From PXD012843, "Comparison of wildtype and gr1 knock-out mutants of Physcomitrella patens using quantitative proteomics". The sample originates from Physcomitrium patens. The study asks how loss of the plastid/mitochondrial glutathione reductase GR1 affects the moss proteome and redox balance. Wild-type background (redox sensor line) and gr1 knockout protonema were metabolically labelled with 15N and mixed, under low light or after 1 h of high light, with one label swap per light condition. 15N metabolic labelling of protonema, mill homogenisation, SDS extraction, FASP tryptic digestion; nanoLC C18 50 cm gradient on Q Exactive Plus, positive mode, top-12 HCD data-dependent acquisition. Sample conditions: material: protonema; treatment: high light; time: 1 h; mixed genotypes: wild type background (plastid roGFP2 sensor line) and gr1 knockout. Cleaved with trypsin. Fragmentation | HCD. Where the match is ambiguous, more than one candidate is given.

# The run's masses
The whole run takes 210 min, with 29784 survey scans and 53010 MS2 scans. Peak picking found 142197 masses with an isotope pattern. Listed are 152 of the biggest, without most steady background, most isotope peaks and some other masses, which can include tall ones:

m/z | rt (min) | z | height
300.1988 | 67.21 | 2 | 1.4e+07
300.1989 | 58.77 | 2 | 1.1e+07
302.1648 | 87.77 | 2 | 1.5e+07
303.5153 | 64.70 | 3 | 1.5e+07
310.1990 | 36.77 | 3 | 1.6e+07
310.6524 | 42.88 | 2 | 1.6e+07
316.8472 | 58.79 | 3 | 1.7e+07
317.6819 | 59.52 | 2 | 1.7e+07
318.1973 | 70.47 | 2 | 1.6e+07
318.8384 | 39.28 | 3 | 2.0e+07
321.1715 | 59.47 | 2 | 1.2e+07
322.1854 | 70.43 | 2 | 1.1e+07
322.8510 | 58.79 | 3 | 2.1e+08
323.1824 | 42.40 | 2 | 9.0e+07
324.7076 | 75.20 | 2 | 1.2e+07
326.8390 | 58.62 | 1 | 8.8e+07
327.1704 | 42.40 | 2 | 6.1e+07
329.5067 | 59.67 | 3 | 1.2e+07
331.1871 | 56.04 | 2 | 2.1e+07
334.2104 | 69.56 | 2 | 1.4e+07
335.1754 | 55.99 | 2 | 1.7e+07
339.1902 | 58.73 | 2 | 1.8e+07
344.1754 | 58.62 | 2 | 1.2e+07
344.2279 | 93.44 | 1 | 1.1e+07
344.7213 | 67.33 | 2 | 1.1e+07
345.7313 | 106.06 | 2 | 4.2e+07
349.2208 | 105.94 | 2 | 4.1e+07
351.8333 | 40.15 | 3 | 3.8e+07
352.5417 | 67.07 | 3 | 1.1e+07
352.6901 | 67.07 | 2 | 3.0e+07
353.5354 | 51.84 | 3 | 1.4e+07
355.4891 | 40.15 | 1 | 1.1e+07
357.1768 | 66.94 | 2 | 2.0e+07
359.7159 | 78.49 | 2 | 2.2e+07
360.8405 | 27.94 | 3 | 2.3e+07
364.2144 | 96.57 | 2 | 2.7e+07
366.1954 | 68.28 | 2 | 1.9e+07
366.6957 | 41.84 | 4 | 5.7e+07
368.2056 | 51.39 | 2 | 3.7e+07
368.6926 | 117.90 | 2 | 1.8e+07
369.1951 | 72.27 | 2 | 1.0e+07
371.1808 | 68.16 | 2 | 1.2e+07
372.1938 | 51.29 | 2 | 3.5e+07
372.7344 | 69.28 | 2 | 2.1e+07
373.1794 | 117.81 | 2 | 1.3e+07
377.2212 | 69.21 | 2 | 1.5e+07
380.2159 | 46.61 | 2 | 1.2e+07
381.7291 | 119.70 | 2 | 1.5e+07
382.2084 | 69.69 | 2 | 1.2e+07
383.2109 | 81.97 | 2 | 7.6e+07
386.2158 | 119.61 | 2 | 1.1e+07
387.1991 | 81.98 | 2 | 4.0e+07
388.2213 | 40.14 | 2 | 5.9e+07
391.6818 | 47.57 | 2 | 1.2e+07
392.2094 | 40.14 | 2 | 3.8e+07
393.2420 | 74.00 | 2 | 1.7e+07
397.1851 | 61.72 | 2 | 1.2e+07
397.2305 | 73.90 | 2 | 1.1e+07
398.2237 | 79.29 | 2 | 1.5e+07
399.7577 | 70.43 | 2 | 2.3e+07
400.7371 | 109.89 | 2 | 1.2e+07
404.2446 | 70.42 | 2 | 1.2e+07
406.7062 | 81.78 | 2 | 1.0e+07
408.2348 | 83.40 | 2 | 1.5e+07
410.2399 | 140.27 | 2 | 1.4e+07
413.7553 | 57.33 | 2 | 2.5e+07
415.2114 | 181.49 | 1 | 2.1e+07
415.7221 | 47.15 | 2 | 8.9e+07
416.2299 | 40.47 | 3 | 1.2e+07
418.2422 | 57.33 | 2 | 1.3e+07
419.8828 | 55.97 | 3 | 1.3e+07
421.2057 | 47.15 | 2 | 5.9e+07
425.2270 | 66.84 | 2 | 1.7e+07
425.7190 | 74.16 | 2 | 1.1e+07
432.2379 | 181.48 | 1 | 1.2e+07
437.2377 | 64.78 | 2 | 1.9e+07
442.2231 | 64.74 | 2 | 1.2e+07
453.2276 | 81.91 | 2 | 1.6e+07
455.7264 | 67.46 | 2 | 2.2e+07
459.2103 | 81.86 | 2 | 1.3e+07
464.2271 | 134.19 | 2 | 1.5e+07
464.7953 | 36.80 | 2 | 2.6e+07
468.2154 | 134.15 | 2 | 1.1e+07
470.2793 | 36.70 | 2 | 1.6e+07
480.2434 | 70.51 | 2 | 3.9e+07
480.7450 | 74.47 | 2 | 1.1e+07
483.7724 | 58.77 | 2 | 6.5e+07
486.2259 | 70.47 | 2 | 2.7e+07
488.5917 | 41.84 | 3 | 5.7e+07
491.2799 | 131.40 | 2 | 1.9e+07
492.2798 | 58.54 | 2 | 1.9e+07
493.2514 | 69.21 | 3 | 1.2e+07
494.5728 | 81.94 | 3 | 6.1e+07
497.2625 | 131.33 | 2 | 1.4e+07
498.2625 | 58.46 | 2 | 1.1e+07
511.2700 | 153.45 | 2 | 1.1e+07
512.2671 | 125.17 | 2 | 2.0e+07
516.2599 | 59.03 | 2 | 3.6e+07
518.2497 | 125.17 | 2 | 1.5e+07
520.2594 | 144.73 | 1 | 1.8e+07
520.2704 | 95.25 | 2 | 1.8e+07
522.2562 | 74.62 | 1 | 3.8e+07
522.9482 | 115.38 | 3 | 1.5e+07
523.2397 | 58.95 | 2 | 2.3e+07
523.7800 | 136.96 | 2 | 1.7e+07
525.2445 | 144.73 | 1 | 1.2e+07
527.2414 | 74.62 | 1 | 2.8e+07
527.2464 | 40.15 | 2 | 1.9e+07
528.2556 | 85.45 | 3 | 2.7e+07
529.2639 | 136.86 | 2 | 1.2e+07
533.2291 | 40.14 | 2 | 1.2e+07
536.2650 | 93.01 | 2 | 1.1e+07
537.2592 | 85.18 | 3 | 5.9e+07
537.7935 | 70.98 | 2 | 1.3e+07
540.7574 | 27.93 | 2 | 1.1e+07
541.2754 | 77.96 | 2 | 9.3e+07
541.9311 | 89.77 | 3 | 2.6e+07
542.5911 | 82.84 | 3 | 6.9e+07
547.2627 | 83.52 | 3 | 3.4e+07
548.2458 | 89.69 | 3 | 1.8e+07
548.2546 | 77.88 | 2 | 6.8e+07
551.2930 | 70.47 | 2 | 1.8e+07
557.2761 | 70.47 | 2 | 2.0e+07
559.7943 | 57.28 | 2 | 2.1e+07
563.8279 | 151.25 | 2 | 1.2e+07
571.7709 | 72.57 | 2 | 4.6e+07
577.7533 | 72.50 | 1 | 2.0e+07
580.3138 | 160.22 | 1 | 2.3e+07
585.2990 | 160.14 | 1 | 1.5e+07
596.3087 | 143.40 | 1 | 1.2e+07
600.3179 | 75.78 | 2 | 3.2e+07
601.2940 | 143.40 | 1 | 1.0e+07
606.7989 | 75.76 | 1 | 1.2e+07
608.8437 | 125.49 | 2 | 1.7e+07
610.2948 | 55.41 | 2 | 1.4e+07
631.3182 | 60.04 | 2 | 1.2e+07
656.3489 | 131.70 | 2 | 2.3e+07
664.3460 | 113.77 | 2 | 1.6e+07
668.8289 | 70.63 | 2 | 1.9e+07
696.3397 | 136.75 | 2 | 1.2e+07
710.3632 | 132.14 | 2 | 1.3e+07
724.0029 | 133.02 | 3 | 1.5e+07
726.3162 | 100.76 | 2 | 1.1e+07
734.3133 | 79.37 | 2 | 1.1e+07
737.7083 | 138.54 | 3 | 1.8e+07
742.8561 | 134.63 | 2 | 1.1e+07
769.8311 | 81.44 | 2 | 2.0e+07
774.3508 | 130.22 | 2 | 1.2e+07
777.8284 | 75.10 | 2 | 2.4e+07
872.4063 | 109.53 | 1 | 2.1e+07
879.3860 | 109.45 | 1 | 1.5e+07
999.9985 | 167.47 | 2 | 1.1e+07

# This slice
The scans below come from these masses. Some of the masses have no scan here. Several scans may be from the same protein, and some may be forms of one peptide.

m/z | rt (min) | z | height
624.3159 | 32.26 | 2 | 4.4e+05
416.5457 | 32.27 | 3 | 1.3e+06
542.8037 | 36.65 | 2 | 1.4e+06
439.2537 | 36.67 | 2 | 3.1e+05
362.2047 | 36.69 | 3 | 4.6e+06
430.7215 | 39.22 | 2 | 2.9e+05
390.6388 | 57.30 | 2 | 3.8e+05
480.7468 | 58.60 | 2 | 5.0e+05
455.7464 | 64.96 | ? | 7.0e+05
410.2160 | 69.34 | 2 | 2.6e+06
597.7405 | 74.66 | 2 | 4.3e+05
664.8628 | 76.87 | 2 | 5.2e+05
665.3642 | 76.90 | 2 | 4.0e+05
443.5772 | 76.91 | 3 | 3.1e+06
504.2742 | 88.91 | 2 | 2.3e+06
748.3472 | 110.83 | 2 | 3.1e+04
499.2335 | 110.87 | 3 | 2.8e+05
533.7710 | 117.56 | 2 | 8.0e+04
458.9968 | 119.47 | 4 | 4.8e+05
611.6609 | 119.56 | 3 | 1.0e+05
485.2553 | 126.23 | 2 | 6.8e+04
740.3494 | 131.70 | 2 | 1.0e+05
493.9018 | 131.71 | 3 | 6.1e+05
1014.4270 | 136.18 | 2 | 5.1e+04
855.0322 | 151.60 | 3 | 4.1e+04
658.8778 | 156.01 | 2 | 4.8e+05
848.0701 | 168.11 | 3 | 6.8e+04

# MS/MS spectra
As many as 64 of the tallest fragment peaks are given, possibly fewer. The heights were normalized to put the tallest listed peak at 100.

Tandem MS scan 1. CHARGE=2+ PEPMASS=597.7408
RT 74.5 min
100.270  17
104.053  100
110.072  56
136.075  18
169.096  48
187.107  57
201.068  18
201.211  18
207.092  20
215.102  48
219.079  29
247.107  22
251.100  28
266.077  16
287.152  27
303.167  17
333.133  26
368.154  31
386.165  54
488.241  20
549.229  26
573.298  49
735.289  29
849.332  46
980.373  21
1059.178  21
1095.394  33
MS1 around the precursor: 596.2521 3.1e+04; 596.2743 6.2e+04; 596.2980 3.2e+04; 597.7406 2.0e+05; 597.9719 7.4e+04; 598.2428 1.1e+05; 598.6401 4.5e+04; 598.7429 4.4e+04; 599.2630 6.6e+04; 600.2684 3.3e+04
Sequence: VDMNDAYHTE, probability 99%
Annotation: y3 (386.165); y4 (549.229); y6 (735.289); y6++ (368.154); y7 (849.332); y8 (980.373); y9 (1095.394); b2 (215.102); a2 (187.107); imm. M (104.053); imm. H (110.072); imm. Y (136.075)

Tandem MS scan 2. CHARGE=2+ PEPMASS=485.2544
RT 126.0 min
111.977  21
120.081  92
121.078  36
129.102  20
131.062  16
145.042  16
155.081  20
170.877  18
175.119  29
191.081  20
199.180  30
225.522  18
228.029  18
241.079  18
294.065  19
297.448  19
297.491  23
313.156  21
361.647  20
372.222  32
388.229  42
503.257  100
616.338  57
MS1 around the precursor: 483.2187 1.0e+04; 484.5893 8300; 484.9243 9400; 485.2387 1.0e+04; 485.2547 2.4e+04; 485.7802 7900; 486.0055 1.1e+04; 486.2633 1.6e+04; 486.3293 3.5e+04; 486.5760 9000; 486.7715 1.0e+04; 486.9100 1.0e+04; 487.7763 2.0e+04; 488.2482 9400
Sequence: (-17.03)-QELIDNVR, probability 99%
Annotation: y1 (175.119); y3 (388.229); y4 (503.257); y5 (616.338); b2 (241.079)

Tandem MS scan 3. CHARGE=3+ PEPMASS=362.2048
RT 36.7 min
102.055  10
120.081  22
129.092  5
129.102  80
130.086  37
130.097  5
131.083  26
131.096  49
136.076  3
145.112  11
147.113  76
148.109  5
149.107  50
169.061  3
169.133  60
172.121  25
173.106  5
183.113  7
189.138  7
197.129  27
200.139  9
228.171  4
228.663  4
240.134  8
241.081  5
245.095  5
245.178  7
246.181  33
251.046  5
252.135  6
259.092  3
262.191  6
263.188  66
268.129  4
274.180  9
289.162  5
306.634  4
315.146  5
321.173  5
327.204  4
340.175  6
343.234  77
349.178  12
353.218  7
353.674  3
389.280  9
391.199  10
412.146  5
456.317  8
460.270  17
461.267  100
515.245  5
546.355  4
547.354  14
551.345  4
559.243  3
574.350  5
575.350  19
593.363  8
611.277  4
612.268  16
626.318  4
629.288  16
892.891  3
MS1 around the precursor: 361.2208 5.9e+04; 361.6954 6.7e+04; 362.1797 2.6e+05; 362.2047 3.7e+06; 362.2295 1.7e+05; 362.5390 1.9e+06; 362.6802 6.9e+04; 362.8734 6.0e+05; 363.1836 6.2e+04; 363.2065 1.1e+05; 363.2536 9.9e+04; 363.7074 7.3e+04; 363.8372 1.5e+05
Sequence: AKEEGNLPVK, probability 99%
Annotation: y1 (147.113); y2 (246.181); y3 (343.234); y3++ (172.121); y4 (456.317); y4++ (228.663); b2 (200.139); b5 (515.245); b6 (629.288); b6++ (315.146); y1-H2O (129.102); y1-NH3 (130.086); y2-H2O (228.171); b2-NH3 (183.113); b6-H2O (611.277); b6-NH3 (612.268); b6-NH3++ (306.634); imm. E (102.055)

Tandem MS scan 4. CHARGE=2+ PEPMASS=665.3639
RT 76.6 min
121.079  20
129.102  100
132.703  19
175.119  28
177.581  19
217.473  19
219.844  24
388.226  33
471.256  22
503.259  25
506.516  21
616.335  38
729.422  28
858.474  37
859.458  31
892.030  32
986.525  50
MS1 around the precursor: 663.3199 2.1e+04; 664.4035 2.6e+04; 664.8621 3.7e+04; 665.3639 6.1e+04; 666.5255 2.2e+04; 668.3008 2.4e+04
Sequence: VDKQELIDNVR picked at isotope +1, probability 99%
Annotation: y1 (175.119); y3 (388.226); y4 (503.259); y5 (616.335); y6 (729.422); y7 (858.474); y8 (986.525); b4 (471.256)

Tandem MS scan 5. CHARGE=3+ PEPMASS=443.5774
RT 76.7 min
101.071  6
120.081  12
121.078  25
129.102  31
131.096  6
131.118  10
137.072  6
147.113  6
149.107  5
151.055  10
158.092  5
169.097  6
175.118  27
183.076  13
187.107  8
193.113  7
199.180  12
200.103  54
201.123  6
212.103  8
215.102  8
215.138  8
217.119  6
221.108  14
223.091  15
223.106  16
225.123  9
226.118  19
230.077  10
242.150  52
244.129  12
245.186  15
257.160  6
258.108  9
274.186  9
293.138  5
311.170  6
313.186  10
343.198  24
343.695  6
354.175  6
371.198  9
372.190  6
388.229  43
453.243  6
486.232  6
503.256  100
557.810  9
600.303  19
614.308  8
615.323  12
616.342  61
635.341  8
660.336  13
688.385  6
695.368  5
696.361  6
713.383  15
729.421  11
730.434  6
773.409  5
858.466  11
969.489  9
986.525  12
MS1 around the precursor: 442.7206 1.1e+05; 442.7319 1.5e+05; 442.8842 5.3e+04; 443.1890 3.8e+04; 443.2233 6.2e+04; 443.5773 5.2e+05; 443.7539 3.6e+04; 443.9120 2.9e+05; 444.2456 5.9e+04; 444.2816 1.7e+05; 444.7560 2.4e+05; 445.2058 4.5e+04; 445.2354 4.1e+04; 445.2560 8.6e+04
Relative to scan 2, the neutral mass is about 359.22 Da heavier. Shared peaks include that scan's y1, y3, y4 and y5. Moved by the same mass: scan 2's b2 to 600.303 (b5 here).
Sequence: VDKQELIDNVR, probability 99%
Annotation: y1 (175.118); y2 (274.186); y3 (388.229); y4 (503.256); y5 (616.342); y6 (729.421); y7 (858.466); y8 (986.525); y9++ (557.810); y10++ (615.323); b2 (215.102); b3 (343.198); b5 (600.303); b6 (713.383); y1-NH3 (158.092); y2-NH3 (257.160); y3-NH3 (371.198); y4-NH3 (486.232); y8-NH3 (969.489); b4-H2O (453.243); b6-H2O (695.368); b6-NH3 (696.361); a2 (187.107); int DN (230.077); int DK (244.129); int QE (258.108); imm. Q (101.071)

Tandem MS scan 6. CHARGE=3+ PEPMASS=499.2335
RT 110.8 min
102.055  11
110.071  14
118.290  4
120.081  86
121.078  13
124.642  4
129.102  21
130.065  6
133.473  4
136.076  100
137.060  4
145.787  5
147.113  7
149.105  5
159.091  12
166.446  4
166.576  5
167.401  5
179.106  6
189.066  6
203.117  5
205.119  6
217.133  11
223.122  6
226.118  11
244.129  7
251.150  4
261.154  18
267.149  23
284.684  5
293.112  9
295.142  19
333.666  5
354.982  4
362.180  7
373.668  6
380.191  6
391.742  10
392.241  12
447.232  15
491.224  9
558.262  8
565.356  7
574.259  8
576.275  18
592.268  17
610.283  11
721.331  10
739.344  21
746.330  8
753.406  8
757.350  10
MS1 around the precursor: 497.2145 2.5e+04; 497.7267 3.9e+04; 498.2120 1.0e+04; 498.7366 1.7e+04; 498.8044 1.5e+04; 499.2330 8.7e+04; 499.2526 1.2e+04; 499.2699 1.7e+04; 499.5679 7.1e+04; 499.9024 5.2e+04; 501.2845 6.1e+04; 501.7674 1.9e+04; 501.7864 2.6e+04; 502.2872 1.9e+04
Sequence: ELHETFYEWNK, probability 99%
Annotation: y1 (147.113); y2 (261.154); y3 (447.232); y4 (576.275); y5 (739.344); b3 (380.191); b5 (610.283); b6 (757.350); y1-H2O (129.102); y2-NH3 (244.129); y4-H2O (558.262); y5-H2O (721.331); b3-H2O (362.180); b4-H2O (491.224); b5-H2O (592.268); a1 (102.055); int LH (251.150); int YE (293.112); imm. H (110.071); imm. F (120.081); imm. Y (136.076); imm. W (159.091)

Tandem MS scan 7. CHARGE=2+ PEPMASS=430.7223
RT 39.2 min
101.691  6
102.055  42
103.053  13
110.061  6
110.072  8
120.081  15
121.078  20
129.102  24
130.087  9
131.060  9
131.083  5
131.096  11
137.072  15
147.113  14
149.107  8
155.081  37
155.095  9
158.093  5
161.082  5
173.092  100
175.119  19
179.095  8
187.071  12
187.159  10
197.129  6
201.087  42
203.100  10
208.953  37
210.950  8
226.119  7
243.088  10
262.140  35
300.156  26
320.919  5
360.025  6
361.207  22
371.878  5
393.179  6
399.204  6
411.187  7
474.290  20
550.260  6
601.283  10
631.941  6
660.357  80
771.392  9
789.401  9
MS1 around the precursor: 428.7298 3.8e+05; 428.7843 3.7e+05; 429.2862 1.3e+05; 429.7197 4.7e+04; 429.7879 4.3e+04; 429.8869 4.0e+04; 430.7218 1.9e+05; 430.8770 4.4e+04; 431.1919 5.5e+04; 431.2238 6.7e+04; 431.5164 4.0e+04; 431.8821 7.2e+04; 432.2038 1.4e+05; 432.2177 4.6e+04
Sequence: AEGELVDK, probability 99%
Annotation: y1 (147.113); y2 (262.140); y3 (361.207); y4 (474.290); y6 (660.357); y7 (789.401); b2 (201.087); y1-H2O (129.102); y1-NH3 (130.087); y7-H2O (771.392); a2 (173.092); int EG (187.071); int GEL (300.156); imm. E (102.055)

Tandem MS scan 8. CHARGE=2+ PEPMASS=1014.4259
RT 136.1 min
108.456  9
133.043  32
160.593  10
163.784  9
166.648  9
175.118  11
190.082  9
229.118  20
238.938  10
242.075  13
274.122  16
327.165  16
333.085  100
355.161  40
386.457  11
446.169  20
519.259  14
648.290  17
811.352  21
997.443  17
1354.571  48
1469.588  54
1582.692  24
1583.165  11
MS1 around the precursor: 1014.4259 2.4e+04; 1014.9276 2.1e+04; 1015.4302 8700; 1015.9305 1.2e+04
Sequence: GDC(+57.02)IIDGGNEWYENTER, probability 99%
Annotation: y1 (175.118); y4 (519.259); y5 (648.290); y6 (811.352); y7 (997.443); y11 (1354.571); y12 (1469.588); y13 (1582.692); b3 (333.085); b4 (446.169); int ID (229.118); int C(+57.02)I (274.122); imm. C(cam) (133.043)

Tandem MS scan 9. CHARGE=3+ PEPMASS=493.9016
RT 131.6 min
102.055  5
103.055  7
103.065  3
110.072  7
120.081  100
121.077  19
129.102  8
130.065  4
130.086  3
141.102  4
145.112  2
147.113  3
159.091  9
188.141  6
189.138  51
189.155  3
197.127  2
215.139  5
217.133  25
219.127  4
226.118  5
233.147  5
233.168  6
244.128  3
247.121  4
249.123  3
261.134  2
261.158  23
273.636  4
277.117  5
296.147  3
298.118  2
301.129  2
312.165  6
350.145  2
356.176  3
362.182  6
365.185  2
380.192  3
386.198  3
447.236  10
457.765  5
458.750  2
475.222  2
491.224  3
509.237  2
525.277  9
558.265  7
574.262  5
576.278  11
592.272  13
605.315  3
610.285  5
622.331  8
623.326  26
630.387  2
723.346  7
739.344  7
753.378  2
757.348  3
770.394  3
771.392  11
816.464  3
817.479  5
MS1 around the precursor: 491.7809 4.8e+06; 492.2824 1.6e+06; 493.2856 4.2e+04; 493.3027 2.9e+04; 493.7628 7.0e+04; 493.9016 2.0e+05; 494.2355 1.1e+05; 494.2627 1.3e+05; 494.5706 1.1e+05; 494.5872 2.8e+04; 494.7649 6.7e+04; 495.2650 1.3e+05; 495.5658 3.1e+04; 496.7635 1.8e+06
Sequence: ELHETFFEWNK, probability 99%
Annotation: y1 (147.113); y2 (261.158); y3 (447.236); y4 (576.278); y5 (723.346); y5++ (362.182); b3 (380.192); b4 (509.237); b5 (610.285); b6 (757.348); y1-H2O (129.102); y1-NH3 (130.086); y2-NH3 (244.128); y4-H2O (558.265); b4-H2O (491.224); b5-H2O (592.272); b6-H2O (739.344); a1 (102.055); a2 (215.139); int TF (249.123); int FE (277.117); int WN (301.129); imm. H (110.072); imm. F (120.081); imm. W (159.091)

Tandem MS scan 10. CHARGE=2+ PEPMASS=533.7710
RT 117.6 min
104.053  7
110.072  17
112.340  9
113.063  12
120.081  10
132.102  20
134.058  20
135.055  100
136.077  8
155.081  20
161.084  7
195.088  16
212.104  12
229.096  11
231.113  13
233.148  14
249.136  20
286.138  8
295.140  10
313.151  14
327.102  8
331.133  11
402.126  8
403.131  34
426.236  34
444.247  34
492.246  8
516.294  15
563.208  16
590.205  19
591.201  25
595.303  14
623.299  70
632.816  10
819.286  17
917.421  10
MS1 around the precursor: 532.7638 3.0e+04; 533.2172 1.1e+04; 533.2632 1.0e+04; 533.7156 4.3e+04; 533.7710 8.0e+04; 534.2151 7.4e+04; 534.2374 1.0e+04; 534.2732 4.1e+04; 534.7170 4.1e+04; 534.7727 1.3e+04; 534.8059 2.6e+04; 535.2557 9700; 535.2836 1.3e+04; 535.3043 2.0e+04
Sequence: HGPSLMPGGTL, probability 75%; else something else, probability 25%
Annotation: y1 (132.102); y2 (233.148); y5 (444.247); b2 (195.088); b6 (623.299); y5-H2O (426.236); a6 (595.303); int PGG (212.104); int PGGT (313.151); imm. M (104.053); imm. H (110.072)

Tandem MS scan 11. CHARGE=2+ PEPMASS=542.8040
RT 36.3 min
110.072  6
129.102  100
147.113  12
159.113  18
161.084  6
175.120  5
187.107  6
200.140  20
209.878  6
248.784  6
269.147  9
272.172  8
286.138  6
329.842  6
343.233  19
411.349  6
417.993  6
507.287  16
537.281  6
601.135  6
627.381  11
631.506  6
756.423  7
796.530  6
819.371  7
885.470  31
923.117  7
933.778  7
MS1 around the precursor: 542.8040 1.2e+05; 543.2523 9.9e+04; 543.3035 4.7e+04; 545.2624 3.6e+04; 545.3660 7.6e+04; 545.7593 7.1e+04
The same neutral mass as scan 3, at another charge and at about the same time. The peaks in common include that scan's b2, y1 and y3.
Sequence: AKEEGNLPVK, probability 99%
Annotation: y1 (147.113); y3 (343.233); y6 (627.381); y7 (756.423); y8 (885.470); y9++ (507.287); b2 (200.140); y1-H2O (129.102)

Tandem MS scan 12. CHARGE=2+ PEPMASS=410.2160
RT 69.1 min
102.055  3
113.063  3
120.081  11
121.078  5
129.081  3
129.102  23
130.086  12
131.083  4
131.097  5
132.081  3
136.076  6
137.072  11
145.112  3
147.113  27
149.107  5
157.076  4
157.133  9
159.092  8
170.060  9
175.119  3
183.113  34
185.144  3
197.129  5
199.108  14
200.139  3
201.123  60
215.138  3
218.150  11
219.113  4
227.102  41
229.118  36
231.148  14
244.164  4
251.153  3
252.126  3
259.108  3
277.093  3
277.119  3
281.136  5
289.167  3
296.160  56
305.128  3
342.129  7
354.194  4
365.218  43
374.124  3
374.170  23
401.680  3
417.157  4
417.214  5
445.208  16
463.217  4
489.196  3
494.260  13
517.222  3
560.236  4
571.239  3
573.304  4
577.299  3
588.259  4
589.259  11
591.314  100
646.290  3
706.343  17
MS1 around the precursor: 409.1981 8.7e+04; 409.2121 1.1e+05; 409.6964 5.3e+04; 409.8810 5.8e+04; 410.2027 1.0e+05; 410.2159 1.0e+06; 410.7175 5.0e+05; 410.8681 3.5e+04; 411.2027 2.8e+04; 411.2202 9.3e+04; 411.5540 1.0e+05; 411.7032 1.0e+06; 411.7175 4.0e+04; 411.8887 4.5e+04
Sequence: IDPEFAK, probability 99%
Annotation: y1 (147.113); y2 (218.150); y3 (365.218); y4 (494.260); y5 (591.314); y5++ (296.160); y6 (706.343); b2 (229.118); y1-H2O (129.102); y1-NH3 (130.086); y2-H2O (200.139); y5-H2O (573.304); a2 (201.123); int PE-CO (199.108); int FA (219.113); int PE (227.102); int EF-H2O (259.108); int EF (277.119); int DPE (342.129); int PEF (374.170); int PEFA (445.208); int DPEF (489.196); imm. E (102.055); imm. F (120.081)

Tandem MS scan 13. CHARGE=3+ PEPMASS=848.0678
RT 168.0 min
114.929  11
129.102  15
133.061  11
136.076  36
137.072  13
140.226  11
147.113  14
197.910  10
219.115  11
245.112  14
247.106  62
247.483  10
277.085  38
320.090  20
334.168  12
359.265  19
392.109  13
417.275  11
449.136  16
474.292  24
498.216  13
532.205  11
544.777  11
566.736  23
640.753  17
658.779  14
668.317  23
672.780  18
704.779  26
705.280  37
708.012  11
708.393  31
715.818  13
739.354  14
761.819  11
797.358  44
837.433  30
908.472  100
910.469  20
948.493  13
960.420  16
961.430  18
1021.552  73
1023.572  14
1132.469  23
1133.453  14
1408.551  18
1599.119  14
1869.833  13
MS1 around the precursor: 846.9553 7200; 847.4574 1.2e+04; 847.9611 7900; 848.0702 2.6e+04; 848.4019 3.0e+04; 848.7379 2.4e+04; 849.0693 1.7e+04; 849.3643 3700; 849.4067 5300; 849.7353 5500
Sequence: M(+15.99)VHNGIEYGDM(+15.99)ELIAEAYDVLK, probability 99%
Annotation: y1 (147.113); y3 (359.265); y4 (474.292); y6 (708.393); y7 (837.433); y8 (908.472); y9 (1021.552); b4 (498.216); b6 (668.317); b7 (797.358); b8 (960.420); b10 (1132.469); b10++ (566.736); b12 (1408.551); b12++ (704.779); y1-H2O (129.102); a2 (219.115); int M(+15.99)E (277.085); int GDM(+15.99) (320.090); int DM(+15.99)E (392.109); int GDM(+15.99)E (449.136); imm. Y (136.076); b12++ iso1 (705.280); b8 iso1 (961.430)

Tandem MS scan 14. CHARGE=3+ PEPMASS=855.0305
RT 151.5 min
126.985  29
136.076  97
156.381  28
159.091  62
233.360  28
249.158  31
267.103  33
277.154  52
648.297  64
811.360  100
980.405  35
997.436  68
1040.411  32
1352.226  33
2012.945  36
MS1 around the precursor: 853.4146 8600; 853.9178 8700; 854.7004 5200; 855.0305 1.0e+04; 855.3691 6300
Sequence: YLEEGDC(+57.02)IIDGGNEWYENTER picked at isotope +1, probability 85%; else something else, probability 15%
Annotation: y5 (648.297); y6 (811.360); y7 (997.436); b2 (277.154); b8 (980.405); a2 (249.158); imm. Y (136.076); imm. W (159.091)

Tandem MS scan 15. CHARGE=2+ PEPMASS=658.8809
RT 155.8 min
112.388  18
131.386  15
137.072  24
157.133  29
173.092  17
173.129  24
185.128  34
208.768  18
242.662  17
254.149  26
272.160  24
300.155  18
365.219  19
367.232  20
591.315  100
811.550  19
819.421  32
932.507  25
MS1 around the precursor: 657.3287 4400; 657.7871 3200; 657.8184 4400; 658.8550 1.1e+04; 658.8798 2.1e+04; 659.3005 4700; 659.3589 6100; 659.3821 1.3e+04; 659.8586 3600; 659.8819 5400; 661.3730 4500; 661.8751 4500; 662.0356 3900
Sequence: LASLLIDPEFAK, probability 99%
Annotation: y3 (365.219); y5 (591.315); y7 (819.421); y8 (932.507); b2 (185.128); b3 (272.160); b3-H2O (254.149); b4-H2O (367.232); a2 (157.133)

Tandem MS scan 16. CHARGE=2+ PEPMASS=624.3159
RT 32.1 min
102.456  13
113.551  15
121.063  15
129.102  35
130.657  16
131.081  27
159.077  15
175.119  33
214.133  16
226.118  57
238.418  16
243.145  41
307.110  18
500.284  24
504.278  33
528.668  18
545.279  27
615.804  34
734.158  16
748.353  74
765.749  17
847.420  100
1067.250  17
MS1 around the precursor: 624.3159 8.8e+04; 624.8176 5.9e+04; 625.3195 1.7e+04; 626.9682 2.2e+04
Sequence: SANKVDETVER, probability 99%
Annotation: y1 (175.119); y4 (504.278); y6 (748.353); y7 (847.420); y9++ (545.279); b2 (159.077); b5 (500.284); a2 (131.081); p-NH3++ (615.804); int NK (243.145)

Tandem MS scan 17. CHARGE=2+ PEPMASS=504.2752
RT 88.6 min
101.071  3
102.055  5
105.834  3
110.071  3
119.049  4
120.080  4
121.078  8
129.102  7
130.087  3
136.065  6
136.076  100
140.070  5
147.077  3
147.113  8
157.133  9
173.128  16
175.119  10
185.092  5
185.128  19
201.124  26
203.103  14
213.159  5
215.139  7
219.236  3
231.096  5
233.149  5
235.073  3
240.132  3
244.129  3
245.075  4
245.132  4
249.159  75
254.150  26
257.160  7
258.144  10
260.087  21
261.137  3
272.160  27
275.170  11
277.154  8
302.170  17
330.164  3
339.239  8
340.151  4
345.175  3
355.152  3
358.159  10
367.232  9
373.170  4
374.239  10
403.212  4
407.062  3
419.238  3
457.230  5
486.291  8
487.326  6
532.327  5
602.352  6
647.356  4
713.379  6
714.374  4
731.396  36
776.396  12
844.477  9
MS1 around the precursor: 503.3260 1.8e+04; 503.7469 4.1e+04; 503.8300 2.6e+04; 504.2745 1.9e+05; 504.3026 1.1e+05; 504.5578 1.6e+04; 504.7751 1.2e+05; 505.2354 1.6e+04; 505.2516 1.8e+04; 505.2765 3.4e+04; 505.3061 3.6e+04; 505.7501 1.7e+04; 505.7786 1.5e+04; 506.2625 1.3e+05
Sequence: YIEDIVQK, probability 99%
Annotation: y1 (147.113); y2 (275.170); y3 (374.239); y4 (487.326); y5 (602.352); y6 (731.396); y7 (844.477); b2 (277.154); y1-H2O (129.102); y1-NH3 (130.087); y2-H2O (257.160); y2-NH3 (258.144); y6-H2O (713.379); y6-NH3 (714.374); a2 (249.159); int IV (213.159); int ED (245.075); int IED-H2O (340.151); int IED (358.159); int EDIV (457.230); imm. Q (101.071); imm. E (102.055); imm. Y (136.076)

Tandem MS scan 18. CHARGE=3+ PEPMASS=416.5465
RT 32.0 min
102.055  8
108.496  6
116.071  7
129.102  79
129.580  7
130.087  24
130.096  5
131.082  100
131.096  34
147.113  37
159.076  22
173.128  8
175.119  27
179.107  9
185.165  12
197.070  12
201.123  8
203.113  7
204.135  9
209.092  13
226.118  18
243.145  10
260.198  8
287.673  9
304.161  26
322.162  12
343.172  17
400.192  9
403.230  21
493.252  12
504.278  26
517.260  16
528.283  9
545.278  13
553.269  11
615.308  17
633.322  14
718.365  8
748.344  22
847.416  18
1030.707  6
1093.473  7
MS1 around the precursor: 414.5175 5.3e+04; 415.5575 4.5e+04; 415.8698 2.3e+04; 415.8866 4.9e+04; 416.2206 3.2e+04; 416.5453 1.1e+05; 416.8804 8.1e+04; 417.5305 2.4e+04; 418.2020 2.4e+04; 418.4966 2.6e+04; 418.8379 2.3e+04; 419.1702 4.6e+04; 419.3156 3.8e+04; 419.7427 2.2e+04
Same neutral mass as scan 16, at another charge and at about the same time. Recurring here: scan 16's b2, y1, y4, y6, y7 and y9++.
Sequence: SANKVDETVER, probability 99%
Annotation: y1 (175.119); y2 (304.161); y3 (403.230); y4 (504.278); y5 (633.322); y6 (748.344); y7 (847.416); y9++ (545.278); b2 (159.076); b6 (615.308); a2 (131.082); int TV-CO (173.128); int TV (201.123); int NK (243.145); imm. E (102.055)

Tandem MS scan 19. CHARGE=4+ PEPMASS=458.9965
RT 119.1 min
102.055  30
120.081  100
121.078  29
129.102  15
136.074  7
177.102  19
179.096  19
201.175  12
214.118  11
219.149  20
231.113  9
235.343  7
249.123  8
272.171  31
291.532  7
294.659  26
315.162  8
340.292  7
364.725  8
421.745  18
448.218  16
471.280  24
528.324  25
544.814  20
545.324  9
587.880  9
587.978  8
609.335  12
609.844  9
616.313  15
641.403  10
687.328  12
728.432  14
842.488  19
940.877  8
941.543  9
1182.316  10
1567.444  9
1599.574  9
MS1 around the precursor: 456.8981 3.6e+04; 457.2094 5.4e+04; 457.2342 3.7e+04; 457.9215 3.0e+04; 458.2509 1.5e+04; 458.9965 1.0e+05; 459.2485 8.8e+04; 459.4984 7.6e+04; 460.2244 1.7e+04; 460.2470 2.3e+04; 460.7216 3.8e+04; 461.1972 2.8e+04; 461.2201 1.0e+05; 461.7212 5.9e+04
Sequence: GFKDPAEFVNSIQKPR, probability 99%
Annotation: y2 (272.171); y4 (528.324); y5 (641.403); y6++ (364.725); y7 (842.488); y7++ (421.745); y8 (941.543); y8++ (471.280); y9++ (544.814); y10++ (609.335); b4 (448.218); b6 (616.313); a2 (177.102); int VN (214.118); imm. E (102.055); imm. F (120.081)

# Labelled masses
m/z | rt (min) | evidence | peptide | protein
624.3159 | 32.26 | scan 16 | SANKVDETVER | 6-phosphogluconate dehydrogenase, decarboxylating (A9U2X9)
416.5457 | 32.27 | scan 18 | SANKVDETVER | 6-phosphogluconate dehydrogenase, decarboxylating (A9U2X9)
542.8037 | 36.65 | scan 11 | AKEEGNLPVK | 6-phosphogluconate dehydrogenase, decarboxylating (A9U2X9)
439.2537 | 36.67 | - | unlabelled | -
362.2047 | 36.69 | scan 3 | AKEEGNLPVK | 6-phosphogluconate dehydrogenase, decarboxylating (A9U2X9)
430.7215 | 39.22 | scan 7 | AEGELVDK | 6-phosphogluconate dehydrogenase, decarboxylating (A9U2X9)
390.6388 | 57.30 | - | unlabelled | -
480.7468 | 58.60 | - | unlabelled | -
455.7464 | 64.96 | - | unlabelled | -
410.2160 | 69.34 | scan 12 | IDPEFAK | 6-phosphogluconate dehydrogenase, decarboxylating (A9U2X9)
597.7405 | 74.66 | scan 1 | VDMNDAYHTE | 6-phosphogluconate dehydrogenase, decarboxylating (A9U2X9)
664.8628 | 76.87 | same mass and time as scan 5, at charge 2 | VDKQELIDNVR | 6-phosphogluconate dehydrogenase, decarboxylating (A9U2X9)
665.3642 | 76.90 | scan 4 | VDKQELIDNVR picked at isotope +1 | 6-phosphogluconate dehydrogenase, decarboxylating (A9U2X9)
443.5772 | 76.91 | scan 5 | VDKQELIDNVR | 6-phosphogluconate dehydrogenase, decarboxylating (A9U2X9)
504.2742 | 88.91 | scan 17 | YIEDIVQK | 6-phosphogluconate dehydrogenase, decarboxylating (A9U2X9)
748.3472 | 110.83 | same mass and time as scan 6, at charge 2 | ELHETFYEWNK | a variant or close relative of 6-phosphogluconate dehydrogenase, decarboxylating (A9U2X9)
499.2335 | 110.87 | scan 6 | ELHETFYEWNK | a variant or close relative of 6-phosphogluconate dehydrogenase, decarboxylating (A9U2X9)
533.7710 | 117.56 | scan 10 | HGPSLMPGGTL (uncertain) | 6-phosphogluconate dehydrogenase, decarboxylating (A9U2X9), if the peptide is right
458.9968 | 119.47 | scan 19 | GFKDPAEFVNSIQKPR | 6-phosphogluconate dehydrogenase, decarboxylating (A9U2X9)
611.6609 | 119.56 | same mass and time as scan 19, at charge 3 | GFKDPAEFVNSIQKPR | 6-phosphogluconate dehydrogenase, decarboxylating (A9U2X9)
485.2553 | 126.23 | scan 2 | (-17.03)-QELIDNVR | 6-phosphogluconate dehydrogenase, decarboxylating (A9U2X9)
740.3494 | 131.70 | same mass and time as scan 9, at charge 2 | ELHETFFEWNK | 6-phosphogluconate dehydrogenase, decarboxylating (A9U2X9)
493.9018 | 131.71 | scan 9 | ELHETFFEWNK | 6-phosphogluconate dehydrogenase, decarboxylating (A9U2X9)
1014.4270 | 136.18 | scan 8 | GDC(+57.02)IIDGGNEWYENTER | 6-phosphogluconate dehydrogenase, decarboxylating (A9U2X9)
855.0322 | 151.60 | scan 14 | YLEEGDC(+57.02)IIDGGNEWYENTER picked at isotope +1 | 6-phosphogluconate dehydrogenase, decarboxylating (A9U2X9)
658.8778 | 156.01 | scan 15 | LASLLIDPEFAK | 6-phosphogluconate dehydrogenase, decarboxylating (A9U2X9)
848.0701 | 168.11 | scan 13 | M(+15.99)VHNGIEYGDM(+15.99)ELIAEAYDVLK | 6-phosphogluconate dehydrogenase, decarboxylating (A9U2X9)

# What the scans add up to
- Scans 1, 2, 3, 4, 5, 6, 7, 8, 9, 11, 12, 13, 14, 15, 16, 17, 18 and 19: 15 peptides of 6-phosphogluconate dehydrogenase, decarboxylating (LOC112289741, A9U2X9) or of its close relatives. Scan 10 may belong here too.